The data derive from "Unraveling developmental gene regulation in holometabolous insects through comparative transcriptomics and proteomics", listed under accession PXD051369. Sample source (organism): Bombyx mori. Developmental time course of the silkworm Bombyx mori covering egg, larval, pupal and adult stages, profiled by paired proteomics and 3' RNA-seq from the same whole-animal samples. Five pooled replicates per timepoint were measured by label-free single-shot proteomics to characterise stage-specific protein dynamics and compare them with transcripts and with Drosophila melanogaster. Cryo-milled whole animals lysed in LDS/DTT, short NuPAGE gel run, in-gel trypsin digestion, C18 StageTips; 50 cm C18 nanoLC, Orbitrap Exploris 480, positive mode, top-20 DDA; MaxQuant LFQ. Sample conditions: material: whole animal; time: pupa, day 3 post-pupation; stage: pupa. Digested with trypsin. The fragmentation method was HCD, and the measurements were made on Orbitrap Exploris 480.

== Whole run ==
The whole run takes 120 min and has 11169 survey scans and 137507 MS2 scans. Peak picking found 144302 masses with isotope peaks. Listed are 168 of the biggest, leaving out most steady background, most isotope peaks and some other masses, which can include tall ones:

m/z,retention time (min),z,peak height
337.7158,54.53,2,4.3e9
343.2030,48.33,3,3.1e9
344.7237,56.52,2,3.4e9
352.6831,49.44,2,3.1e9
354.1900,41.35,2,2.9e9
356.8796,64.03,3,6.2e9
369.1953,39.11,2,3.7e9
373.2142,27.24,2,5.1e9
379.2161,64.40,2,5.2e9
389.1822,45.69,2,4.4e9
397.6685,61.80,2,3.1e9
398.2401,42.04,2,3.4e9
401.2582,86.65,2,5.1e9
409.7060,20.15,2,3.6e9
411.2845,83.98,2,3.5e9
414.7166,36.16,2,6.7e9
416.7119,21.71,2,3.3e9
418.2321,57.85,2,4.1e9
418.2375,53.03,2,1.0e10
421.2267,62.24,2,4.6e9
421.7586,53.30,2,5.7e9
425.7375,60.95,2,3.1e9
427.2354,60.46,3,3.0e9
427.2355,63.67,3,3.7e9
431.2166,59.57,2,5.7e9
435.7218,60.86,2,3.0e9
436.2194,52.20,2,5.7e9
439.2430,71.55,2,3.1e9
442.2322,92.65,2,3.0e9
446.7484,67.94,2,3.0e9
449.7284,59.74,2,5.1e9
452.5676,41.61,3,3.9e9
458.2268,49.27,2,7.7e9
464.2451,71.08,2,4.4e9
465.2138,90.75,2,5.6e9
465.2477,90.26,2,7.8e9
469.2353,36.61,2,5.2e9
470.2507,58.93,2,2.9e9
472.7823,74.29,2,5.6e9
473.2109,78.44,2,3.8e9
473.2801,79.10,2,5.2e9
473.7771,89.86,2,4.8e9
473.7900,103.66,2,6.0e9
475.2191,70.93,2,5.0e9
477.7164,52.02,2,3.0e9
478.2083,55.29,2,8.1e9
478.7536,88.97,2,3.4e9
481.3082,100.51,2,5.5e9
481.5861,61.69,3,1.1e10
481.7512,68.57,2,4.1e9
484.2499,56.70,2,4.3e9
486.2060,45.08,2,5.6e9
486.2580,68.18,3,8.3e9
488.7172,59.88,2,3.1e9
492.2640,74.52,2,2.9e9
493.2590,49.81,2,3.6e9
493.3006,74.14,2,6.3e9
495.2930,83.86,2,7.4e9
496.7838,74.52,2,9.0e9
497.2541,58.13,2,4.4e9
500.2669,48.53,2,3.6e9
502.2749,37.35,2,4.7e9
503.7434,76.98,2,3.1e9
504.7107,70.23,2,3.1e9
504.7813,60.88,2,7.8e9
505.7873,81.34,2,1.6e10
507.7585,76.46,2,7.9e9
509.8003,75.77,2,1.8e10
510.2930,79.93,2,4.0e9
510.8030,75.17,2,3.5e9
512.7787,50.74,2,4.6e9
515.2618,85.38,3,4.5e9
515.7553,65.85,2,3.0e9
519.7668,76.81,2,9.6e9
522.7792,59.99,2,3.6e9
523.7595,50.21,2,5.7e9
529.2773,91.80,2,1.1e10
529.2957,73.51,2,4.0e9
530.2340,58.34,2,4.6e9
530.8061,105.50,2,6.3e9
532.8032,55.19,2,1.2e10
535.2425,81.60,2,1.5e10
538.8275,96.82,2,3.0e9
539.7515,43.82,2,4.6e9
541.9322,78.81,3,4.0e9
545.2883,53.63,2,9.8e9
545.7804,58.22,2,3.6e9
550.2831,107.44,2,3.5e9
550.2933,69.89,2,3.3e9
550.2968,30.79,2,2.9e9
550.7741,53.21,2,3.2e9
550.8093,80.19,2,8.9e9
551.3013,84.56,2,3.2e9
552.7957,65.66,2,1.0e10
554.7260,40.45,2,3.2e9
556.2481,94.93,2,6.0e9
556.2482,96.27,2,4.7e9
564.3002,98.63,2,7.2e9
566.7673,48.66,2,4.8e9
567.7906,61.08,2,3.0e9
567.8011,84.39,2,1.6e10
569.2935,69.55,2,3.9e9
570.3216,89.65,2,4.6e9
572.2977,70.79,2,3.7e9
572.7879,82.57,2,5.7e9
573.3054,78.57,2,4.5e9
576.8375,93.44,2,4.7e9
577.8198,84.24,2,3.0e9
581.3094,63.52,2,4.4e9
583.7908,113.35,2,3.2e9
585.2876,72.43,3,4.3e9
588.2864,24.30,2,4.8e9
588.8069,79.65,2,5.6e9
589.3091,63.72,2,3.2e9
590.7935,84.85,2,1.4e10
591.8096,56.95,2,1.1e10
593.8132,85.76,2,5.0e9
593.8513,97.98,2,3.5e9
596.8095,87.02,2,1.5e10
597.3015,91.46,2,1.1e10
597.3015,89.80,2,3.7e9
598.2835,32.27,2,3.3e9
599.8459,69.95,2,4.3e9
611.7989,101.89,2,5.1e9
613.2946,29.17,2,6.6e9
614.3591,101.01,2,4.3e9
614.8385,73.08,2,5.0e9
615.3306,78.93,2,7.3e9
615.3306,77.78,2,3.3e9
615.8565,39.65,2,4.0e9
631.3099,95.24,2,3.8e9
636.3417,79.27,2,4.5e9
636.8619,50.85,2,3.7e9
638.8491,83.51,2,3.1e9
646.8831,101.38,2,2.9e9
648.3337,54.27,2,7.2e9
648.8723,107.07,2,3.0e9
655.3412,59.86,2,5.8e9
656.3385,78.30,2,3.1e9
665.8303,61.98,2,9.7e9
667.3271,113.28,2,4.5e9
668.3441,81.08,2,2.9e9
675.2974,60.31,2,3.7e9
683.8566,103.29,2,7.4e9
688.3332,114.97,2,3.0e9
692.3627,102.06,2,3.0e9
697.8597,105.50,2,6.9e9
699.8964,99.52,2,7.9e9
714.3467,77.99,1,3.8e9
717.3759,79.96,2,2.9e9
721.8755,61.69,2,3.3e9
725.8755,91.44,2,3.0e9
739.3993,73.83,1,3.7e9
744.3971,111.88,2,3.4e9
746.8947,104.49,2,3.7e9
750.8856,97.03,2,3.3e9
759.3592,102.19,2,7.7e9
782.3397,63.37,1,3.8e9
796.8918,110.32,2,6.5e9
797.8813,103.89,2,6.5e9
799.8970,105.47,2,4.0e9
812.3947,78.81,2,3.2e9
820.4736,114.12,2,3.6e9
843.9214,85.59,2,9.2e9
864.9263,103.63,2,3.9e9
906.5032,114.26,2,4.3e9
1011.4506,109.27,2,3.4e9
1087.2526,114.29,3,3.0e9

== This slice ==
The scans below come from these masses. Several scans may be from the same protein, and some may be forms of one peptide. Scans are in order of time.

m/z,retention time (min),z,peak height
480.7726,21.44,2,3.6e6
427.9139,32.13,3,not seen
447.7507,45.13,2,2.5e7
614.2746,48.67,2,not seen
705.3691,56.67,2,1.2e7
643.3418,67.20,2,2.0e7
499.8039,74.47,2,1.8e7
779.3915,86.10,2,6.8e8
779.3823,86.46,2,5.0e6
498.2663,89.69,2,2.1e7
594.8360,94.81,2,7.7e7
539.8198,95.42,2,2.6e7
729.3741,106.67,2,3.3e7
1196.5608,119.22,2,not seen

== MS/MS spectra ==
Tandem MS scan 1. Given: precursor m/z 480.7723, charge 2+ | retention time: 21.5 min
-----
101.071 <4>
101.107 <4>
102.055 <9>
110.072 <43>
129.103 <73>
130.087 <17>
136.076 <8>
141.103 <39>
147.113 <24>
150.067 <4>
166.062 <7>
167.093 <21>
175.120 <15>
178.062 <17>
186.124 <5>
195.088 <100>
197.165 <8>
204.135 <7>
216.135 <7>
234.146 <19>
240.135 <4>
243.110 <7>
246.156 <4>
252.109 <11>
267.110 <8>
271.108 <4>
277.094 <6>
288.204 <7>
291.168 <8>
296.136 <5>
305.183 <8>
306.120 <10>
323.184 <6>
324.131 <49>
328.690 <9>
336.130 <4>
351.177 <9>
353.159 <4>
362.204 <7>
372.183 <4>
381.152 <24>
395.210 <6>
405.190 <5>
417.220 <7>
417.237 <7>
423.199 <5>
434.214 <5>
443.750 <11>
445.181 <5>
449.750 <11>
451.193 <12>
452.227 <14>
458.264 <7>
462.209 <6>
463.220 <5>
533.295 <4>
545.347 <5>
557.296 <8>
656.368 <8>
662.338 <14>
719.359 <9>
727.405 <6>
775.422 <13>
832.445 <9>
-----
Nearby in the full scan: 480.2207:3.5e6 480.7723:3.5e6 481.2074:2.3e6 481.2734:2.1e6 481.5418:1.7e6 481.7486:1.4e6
Peak labels: 147.113 is y1, 533.295 is y4, 662.338 is y5, 719.359 is y6, 832.445 is y7, 557.296 is b5, 129.103 is y1-H2O, 130.087 is y1-NH3, 351.177 is y6-H2O^2+, 101.107 is a1, 102.055 is immonium E
Leading candidate: KIGEEEKK
Probability: 90%
Source protein: Splicing factor 3A subunit 1 (A0A8R2ALF7)

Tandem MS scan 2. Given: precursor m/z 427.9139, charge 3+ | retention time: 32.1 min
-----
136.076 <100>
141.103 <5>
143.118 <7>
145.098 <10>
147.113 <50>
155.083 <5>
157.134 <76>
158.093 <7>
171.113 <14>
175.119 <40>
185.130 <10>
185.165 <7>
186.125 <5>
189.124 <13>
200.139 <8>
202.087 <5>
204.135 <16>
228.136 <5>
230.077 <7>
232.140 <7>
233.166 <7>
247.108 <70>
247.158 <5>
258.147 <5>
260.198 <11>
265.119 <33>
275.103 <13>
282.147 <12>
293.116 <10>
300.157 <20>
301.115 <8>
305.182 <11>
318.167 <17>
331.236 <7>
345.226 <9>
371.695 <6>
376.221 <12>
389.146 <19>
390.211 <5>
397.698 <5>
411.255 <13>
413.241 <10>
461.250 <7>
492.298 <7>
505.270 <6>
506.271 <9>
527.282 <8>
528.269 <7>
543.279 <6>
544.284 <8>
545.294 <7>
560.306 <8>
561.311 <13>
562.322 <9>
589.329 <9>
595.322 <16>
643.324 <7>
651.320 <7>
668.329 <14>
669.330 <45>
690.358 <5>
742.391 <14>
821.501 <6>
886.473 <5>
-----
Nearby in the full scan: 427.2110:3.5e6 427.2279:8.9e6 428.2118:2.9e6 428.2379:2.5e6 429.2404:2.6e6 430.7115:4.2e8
Peak labels: 175.119 is y1, 390.211 is y3, 461.250 is y4, 690.358 is y7, 886.473 is y9, 171.113 is b2, 247.158 is b5^2+, 821.501 is b9, 411.255 is b9^2+, 158.093 is y1-NH3, 143.118 is a2
Leading candidate: IGPKPVTGAAQSR
Probability: 65%
Source protein: Splicing factor 3A subunit 1 (A0A8R2ALF7), if the peptide is right

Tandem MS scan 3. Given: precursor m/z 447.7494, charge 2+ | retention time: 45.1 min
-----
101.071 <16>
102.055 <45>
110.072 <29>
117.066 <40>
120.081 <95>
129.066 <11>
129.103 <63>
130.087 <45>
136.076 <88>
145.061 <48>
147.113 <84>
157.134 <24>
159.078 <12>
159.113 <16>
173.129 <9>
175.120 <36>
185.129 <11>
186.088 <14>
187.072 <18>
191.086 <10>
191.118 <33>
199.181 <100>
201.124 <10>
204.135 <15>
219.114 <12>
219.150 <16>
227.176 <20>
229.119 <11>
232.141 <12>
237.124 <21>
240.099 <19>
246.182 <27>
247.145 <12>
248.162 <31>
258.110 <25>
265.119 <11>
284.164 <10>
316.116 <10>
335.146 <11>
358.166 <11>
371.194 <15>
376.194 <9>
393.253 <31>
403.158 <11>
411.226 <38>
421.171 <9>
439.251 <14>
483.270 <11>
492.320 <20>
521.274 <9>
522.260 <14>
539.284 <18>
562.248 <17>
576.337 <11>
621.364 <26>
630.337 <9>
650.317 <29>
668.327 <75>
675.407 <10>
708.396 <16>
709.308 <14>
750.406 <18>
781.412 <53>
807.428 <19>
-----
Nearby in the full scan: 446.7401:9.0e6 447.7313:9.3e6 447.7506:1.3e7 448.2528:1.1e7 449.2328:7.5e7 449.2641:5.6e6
Peak labels: 147.113 is y1, 248.162 is y2, 411.226 is y3, 539.284 is y4, 668.327 is y5, 781.412 is y6, 227.176 is b2, 129.103 is y1-H2O, 130.087 is y1-NH3, 521.274 is y4-H2O, 522.260 is y4-NH3, 650.317 is y5-H2O, 199.181 is a2, 371.194 is int(LEQ), 421.171 is int(EQY), 101.071 is immonium Q, 102.055 is immonium E, 136.076 is immonium Y
Leading candidate: LLEQYTK
Probability: 99%
Source protein: Splicing factor 3A subunit 1 (A0A8R2ALF7)

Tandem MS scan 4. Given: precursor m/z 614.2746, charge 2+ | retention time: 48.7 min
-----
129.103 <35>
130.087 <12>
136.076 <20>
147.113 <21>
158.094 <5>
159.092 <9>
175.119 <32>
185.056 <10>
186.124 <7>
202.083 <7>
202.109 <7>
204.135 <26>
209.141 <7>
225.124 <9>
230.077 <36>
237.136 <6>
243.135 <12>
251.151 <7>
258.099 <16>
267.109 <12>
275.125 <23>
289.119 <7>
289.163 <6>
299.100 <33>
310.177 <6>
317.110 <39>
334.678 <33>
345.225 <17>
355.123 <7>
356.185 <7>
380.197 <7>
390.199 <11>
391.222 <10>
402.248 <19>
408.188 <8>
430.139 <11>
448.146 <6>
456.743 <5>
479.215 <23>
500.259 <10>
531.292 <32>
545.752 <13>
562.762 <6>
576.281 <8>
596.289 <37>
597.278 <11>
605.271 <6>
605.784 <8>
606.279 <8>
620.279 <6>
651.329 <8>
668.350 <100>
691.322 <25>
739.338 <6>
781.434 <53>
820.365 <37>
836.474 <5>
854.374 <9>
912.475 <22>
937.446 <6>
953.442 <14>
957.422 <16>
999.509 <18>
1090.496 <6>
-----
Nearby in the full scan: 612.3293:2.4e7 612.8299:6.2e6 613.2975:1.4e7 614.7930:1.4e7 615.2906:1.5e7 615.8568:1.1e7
Peak labels: none made
Leading candidate: unknown

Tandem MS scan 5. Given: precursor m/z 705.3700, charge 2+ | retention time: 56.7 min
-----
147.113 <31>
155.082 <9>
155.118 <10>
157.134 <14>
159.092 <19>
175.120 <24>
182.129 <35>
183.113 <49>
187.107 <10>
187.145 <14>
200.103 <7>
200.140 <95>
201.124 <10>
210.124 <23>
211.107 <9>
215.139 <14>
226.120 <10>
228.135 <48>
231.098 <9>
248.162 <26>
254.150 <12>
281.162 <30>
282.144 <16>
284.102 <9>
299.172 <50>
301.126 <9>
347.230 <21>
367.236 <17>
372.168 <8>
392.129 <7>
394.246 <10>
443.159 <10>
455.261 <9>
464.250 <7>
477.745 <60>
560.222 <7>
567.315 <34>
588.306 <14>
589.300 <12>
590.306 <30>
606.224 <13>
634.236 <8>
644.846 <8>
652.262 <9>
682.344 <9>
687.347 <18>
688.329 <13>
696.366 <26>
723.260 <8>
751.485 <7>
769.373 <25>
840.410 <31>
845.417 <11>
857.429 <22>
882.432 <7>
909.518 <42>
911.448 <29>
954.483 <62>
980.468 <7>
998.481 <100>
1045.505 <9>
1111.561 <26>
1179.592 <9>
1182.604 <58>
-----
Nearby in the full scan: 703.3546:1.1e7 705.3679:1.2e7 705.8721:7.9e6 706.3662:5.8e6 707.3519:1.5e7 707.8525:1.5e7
Peak labels: 147.113 is y1, 248.162 is y2, 347.230 is y3, 567.315 is y5, 682.344 is y6, 769.373 is y7, 840.410 is y8, 911.448 is y9, 998.481 is y10, 1111.561 is y11, 1182.604 is y12, 228.135 is b2, 299.172 is b3, 980.468 is y10-H2O, 210.124 is b2-H2O, 211.107 is b2-NH3, 281.162 is b3-H2O, 282.144 is b3-NH3, 394.246 is b4-H2O, 882.432 is b10-H2O, 1045.505 is b11-H2O, 200.140 is a2, 696.366 is p-H2O^2+, 183.113 is int(IS-H2O), 201.124 is int(IS)
Leading candidate: QVAISAASDGYVTK
Probability: 99%
Source protein: Peptidase M14 domain-containing protein (A0A8R2C7K6)

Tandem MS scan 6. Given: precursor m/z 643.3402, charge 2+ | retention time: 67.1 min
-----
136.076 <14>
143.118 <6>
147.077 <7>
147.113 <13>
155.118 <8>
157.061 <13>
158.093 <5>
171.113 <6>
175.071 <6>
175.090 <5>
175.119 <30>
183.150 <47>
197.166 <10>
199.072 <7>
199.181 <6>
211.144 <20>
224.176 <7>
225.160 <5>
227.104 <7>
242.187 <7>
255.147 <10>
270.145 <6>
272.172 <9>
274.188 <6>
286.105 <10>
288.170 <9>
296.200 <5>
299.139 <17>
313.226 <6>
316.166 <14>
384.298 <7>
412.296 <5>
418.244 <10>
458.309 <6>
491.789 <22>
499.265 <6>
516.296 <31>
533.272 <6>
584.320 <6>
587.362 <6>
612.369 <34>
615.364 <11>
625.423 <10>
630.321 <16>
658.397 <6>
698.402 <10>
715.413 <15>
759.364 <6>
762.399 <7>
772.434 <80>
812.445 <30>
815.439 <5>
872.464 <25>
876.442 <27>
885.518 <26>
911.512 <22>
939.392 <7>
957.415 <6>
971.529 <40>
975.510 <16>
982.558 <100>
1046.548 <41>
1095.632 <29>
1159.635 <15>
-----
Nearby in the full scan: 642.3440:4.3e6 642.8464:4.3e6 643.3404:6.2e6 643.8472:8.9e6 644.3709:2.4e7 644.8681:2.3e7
Peak labels: 175.119 is y1, 274.188 is y2, 458.309 is y4, 715.413 is y7, 772.434 is y8, 885.518 is y9, 491.789 is y10^2+, 175.071 is b2, 158.093 is y1-NH3, 157.061 is b2-H2O, 286.105 is b3-H2O, 147.077 is a2
Leading candidate: SSEPLGGAELAVR
Probability: 99%
Source protein: Peptidase M14 domain-containing protein (A0A8R2C7K6)

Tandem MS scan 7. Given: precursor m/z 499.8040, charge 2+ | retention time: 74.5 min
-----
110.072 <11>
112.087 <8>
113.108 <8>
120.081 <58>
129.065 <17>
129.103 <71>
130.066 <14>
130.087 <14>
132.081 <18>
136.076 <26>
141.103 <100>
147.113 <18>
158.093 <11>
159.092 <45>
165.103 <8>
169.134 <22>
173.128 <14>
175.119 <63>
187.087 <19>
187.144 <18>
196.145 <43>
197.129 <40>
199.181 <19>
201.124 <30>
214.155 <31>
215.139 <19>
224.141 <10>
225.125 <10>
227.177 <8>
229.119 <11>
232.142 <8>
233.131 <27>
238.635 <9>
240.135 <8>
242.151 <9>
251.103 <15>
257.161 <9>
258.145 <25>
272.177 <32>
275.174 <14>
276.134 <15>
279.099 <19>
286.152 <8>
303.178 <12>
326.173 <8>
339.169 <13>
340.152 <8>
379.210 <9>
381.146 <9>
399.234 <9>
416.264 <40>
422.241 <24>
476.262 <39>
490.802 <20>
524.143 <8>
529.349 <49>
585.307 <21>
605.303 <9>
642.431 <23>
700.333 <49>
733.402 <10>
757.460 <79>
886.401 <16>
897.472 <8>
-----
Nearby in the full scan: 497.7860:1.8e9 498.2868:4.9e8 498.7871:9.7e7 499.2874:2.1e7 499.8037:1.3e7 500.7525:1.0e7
Peak labels: 175.119 is y1, 303.178 is y2, 416.264 is y3, 529.349 is y4, 642.431 is y5, 757.460 is y6, 242.151 is b2, 158.093 is y1-NH3, 286.152 is y2-NH3, 399.234 is y3-NH3, 224.141 is b2-H2O, 225.125 is b2-NH3, 339.169 is b3-H2O, 340.152 is b3-NH3, 214.155 is a2, 490.802 is p-H2O^2+, 112.087 is immonium R-NH3
Leading candidate: QIDIILQR
Probability: 99%
Source protein: Peptidase M14 domain-containing protein (A0A8R2C7K6)

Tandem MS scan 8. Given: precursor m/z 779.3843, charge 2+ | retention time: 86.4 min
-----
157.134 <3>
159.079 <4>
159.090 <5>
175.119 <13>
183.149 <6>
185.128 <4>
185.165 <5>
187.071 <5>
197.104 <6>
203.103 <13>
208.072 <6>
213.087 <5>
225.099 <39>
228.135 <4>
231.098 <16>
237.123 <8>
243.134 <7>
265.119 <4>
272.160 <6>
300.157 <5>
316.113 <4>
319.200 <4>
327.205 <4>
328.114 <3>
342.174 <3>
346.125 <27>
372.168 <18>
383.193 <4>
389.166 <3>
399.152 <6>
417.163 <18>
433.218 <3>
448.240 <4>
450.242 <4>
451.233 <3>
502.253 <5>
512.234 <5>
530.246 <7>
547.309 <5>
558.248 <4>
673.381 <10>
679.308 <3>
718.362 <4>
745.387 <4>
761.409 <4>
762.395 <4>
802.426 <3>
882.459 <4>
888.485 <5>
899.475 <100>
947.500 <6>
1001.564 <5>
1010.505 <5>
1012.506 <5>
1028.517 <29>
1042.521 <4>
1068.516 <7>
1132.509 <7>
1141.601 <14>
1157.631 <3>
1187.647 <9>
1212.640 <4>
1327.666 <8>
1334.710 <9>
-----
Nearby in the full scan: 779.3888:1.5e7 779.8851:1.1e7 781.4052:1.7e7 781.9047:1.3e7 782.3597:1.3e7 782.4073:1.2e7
Peak labels: 175.119 is y1, 673.381 is y6, 802.426 is y7, 899.475 is y8, 450.242 is y8^2+, 1028.517 is y9, 1141.601 is y10, 1212.640 is y11, 1327.666 is y12, 231.098 is b2, 346.125 is b3, 417.163 is b4, 530.246 is b5, 1010.505 is y9-H2O, 213.087 is b2-H2O, 328.114 is b3-H2O, 399.152 is b4-H2O, 512.234 is b5-H2O, 203.103 is a2, 389.166 is a4, 502.253 is a5, 157.134 is int(AL-CO), 185.128 is int(AL), 187.071 is int(DA), 243.134 is int(LE), 300.157 is int(DAL), 316.113 is int(EDA), 159.090 is immonium W
Leading candidate: TEDALEPEGAWLAR
Probability: 99%
Source protein: Splicing factor 3A subunit 1 (A0A8R2ALF7)

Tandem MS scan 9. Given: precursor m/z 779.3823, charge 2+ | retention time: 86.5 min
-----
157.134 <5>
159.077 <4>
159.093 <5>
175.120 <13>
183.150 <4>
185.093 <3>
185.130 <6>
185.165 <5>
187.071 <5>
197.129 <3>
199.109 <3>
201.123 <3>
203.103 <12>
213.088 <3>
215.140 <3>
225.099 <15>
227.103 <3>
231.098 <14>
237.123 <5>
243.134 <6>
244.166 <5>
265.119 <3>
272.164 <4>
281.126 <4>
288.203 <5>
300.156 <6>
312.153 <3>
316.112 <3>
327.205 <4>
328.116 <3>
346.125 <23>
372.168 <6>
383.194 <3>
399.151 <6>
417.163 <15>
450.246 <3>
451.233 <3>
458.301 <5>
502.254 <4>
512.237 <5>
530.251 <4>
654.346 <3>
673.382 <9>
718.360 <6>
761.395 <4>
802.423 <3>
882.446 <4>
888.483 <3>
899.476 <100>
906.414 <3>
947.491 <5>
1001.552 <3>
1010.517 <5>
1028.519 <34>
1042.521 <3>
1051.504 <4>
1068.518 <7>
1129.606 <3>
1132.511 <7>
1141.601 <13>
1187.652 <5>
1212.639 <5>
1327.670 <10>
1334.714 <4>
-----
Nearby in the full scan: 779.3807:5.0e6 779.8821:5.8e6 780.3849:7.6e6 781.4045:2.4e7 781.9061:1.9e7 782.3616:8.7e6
The same precursor as scan 8 and at about the same time. Shared peaks include that scan's y6, y7, y8, y8^2+, y9, y10, y11 and y12.
Peak labels: 175.120 is y1, 673.382 is y6, 802.423 is y7, 899.476 is y8, 450.246 is y8^2+, 1028.519 is y9, 1141.601 is y10, 1212.639 is y11, 1327.670 is y12, 231.098 is b2, 346.125 is b3, 417.163 is b4, 530.251 is b5, 882.446 is y8-NH3, 1010.517 is y9-H2O, 213.088 is b2-H2O, 328.116 is b3-H2O, 399.151 is b4-H2O, 512.237 is b5-H2O, 203.103 is a2, 502.254 is a5, 157.134 is int(AL-CO), 159.077 is int(DA-CO), 185.130 is int(AL), 187.071 is int(DA), 199.109 is int(EP-CO), 215.140 is int(LE-CO), 227.103 is int(EP), 243.134 is int(LE), 300.156 is int(DAL), 159.093 is immonium W
Leading candidate: TEDALEPEGAWLAR
Probability: 98%
Source protein: Splicing factor 3A subunit 1 (A0A8R2ALF7)

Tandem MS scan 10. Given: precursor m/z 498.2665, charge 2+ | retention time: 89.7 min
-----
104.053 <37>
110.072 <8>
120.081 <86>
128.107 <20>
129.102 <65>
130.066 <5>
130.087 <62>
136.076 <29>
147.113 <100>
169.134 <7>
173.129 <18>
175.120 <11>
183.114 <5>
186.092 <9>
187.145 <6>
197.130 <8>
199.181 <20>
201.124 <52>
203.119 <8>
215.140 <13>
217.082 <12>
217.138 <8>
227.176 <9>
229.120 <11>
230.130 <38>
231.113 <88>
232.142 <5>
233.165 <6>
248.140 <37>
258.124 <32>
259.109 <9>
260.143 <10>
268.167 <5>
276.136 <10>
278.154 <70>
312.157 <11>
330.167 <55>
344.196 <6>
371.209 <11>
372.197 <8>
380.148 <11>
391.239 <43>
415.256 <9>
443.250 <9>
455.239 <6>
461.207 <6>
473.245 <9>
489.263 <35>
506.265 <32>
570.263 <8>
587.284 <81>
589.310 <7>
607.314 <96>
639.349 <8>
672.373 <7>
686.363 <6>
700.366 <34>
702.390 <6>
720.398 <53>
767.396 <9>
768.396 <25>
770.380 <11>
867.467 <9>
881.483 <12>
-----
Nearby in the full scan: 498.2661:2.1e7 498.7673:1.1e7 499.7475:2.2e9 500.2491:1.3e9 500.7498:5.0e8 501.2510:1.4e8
Peak labels: 147.113 is y1, 278.154 is y2, 391.239 is y3, 506.265 is y4, 607.314 is y5, 720.398 is y6, 867.467 is y7, 276.136 is b2, 129.102 is y1-H2O, 130.087 is y1-NH3, 260.143 is y2-H2O, 702.390 is y6-H2O, 258.124 is b2-H2O, 259.109 is b2-NH3, 371.209 is b3-H2O, 372.197 is b3-NH3, 473.245 is b4-NH3, 587.284 is b5-H2O, 700.366 is b6-H2O, 248.140 is a2, 489.263 is p-H2O^2+, 187.145 is int(LT-CO), 197.130 is int(LT-H2O), 201.124 is int(DL-CO), 215.140 is int(LT), 217.082 is int(TD), 229.120 is int(DL), 312.157 is int(LTD-H2O), 330.167 is int(LTD), 443.250 is int(LTDL), 461.207 is int(TDLM), 104.053 is immonium M, 120.081 is immonium F
Leading candidate: QFLTDLMK
Probability: 99%
Source protein: Splicing factor 3A subunit 1 (A0A8R2ALF7)

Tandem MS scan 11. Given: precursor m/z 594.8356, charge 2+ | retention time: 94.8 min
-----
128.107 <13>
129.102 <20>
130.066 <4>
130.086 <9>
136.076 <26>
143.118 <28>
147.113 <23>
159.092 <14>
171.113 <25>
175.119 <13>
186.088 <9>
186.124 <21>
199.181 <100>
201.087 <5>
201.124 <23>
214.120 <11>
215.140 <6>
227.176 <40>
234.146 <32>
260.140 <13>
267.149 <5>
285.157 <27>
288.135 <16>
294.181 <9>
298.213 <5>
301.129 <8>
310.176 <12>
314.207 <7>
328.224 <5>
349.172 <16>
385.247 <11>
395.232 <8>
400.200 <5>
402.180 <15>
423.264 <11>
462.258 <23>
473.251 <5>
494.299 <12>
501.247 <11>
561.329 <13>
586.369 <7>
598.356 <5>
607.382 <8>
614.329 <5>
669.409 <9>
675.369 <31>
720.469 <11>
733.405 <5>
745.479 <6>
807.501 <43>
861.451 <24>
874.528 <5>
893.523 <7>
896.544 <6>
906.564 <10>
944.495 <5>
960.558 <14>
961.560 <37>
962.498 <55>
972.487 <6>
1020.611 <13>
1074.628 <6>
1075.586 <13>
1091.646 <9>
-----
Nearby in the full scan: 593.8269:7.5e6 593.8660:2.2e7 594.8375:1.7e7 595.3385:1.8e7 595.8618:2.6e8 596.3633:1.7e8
Peak labels: 147.113 is y1, 234.146 is y2, 349.172 is y3, 462.258 is y4, 561.329 is y5, 675.369 is y6, 861.451 is y7, 962.498 is y8, 1075.586 is y9, 227.176 is b2, 328.224 is b3, 129.102 is y1-H2O, 130.086 is y1-NH3, 944.495 is y8-H2O, 199.181 is a2, 186.124 is int(NV-CO), 214.120 is int(NV), 215.140 is int(LT), 260.140 is int(TW-CO), 288.135 is int(TW), 301.129 is int(WN), 400.200 is int(WNV), 402.180 is int(TWN), 501.247 is int(TWNV), 159.092 is immonium W
Leading candidate: ILTWNVLDSK
Probability: 99%
Source protein: Peptidase M14 domain-containing protein (A0A8R2C7K6)

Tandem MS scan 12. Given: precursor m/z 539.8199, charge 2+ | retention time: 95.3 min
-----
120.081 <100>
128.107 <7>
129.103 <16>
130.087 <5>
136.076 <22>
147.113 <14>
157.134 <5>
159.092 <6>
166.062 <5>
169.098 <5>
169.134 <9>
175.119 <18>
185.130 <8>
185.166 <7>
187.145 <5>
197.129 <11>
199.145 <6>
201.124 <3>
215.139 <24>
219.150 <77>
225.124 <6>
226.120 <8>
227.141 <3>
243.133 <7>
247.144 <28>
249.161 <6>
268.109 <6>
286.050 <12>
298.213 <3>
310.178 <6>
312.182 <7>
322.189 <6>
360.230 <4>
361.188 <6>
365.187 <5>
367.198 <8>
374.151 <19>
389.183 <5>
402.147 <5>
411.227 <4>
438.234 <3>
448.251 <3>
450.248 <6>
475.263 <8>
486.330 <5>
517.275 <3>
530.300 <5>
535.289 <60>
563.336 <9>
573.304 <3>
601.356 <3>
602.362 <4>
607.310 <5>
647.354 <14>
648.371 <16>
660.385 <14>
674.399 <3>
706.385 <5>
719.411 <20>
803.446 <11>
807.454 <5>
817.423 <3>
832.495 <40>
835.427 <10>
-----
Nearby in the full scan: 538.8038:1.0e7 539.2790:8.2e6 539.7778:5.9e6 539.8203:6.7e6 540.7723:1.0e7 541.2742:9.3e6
Peak labels: 147.113 is y1, 310.178 is y2, 367.198 is y3, 438.234 is y4, 535.289 is y5, 648.371 is y6, 719.411 is y7, 832.495 is y8, 247.144 is b2, 360.230 is b3, 129.103 is y1-H2O, 130.087 is y1-NH3, 219.150 is a2, 157.134 is int(LA-CO), 169.098 is int(PA), 185.130 is int(LA), 226.120 is int(PAG), 298.213 is int(LAL), 389.183 is int(PAGY), 120.081 is immonium F, 136.076 is immonium Y
Leading candidate: FVLALPAGYK
Probability: 99%
Source protein: Peptidase M14 domain-containing protein (A0A8R2C7K6)

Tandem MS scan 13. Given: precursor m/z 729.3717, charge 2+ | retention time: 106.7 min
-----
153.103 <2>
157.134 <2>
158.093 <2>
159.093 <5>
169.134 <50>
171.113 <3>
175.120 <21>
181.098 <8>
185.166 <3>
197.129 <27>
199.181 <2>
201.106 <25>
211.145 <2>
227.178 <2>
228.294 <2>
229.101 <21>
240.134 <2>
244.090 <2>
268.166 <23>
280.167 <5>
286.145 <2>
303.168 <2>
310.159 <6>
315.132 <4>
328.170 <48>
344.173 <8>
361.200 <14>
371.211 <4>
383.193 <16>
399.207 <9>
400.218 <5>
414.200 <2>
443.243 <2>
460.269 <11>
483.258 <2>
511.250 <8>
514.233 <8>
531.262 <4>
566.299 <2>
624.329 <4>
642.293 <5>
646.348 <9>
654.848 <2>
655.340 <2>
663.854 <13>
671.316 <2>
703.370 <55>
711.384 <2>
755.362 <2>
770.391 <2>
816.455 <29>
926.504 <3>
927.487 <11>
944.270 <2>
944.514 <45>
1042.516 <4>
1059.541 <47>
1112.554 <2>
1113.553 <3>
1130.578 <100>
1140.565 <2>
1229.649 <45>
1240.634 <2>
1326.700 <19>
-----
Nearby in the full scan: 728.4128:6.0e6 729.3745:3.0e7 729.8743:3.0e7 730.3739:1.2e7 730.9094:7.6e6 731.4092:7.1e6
Peak labels: 175.120 is y1, 361.200 is y2, 460.269 is y3, 646.348 is y4, 703.370 is y5, 816.455 is y6, 944.514 is y7, 1059.541 is y8, 1130.578 is y9, 1229.649 is y10, 1326.700 is y11, 663.854 is y11^2+, 229.101 is b2, 328.170 is b3, 399.207 is b4, 514.233 is b5, 642.293 is b6, 158.093 is y1-NH3, 344.173 is y2-NH3, 443.243 is y3-NH3, 400.218 is y6-NH3^2+, 927.487 is y7-NH3, 1042.516 is y8-NH3, 1113.553 is y9-NH3, 654.848 is y11-H2O^2+, 655.340 is y11-NH3^2+, 310.159 is b3-H2O, 201.106 is a2, 371.211 is a4, 169.134 is int(PV-CO), 171.113 is int(VA), 197.129 is int(PV), 268.166 is int(PVA), 315.132 is int(ADQ), 383.193 is int(PVAD), 414.200 is int(VADQ), 511.250 is int(PVADQ), 159.093 is immonium W
Leading candidate: MPVADQIGWVWR
Probability: 99%
Source protein: Peptidase M14 domain-containing protein (A0A8R2C7K6)

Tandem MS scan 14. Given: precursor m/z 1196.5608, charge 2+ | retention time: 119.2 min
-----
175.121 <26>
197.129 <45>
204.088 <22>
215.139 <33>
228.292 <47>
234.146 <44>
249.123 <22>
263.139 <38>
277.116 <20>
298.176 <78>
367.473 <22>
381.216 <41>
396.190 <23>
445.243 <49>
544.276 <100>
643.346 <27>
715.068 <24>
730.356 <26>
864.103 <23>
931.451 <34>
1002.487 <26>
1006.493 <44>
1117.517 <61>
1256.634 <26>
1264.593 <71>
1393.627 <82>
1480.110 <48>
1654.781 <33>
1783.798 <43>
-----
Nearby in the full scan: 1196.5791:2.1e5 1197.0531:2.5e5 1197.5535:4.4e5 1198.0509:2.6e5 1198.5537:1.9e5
Peak labels: none made
Leading candidate: unidentified
Part of the spectrum fits: LTTFFENFEFDASNSVYFSK (2+), giving 215.139 is b2, 234.146 is y2, 381.216 is y3, 544.276 is y4, 643.346 is y5, 931.451 is y8, 1002.487 is y9, 1117.517 is y10, 1264.593 is y11, 1393.627 is y12

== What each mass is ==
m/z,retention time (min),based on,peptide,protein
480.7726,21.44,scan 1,KIGEEEKK,Splicing factor 3A subunit 1 (A0A8R2ALF7)
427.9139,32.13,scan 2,IGPKPVTGAAQSR (uncertain),"Splicing factor 3A subunit 1 (A0A8R2ALF7), if the peptide is right"
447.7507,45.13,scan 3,LLEQYTK,Splicing factor 3A subunit 1 (A0A8R2ALF7)
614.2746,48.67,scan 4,unassigned,-
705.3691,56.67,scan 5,QVAISAASDGYVTK,Peptidase M14 domain-containing protein (A0A8R2C7K6)
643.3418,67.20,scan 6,SSEPLGGAELAVR,Peptidase M14 domain-containing protein (A0A8R2C7K6)
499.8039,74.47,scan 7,QIDIILQR,Peptidase M14 domain-containing protein (A0A8R2C7K6)
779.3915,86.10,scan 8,TEDALEPEGAWLAR,Splicing factor 3A subunit 1 (A0A8R2ALF7)
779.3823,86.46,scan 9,TEDALEPEGAWLAR,Splicing factor 3A subunit 1 (A0A8R2ALF7)
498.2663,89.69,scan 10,QFLTDLMK,Splicing factor 3A subunit 1 (A0A8R2ALF7)
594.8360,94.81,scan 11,ILTWNVLDSK,Peptidase M14 domain-containing protein (A0A8R2C7K6)
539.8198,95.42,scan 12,FVLALPAGYK,Peptidase M14 domain-containing protein (A0A8R2C7K6)
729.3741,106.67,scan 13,MPVADQIGWVWR,Peptidase M14 domain-containing protein (A0A8R2C7K6)
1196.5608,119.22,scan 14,unassigned,-

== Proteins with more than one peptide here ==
- Scans 1, 3, 8, 9 and 10: 4 peptides of Splicing factor 3A subunit 1 (A0A8R2ALF7). These scans cover residues 172-179, 203-209, 482-489 and 633-646 of its 739 residues. Scan 2 may belong here too.
- Scans 5, 6, 7, 11, 12 and 13: 6 peptides of Peptidase M14 domain-containing protein (A0A8R2C7K6). These scans cover residues 1065-1076, 1150-1159, 1162-1169, 1202-1214, 1233-1242 and 1245-1258 of its 1373 residues.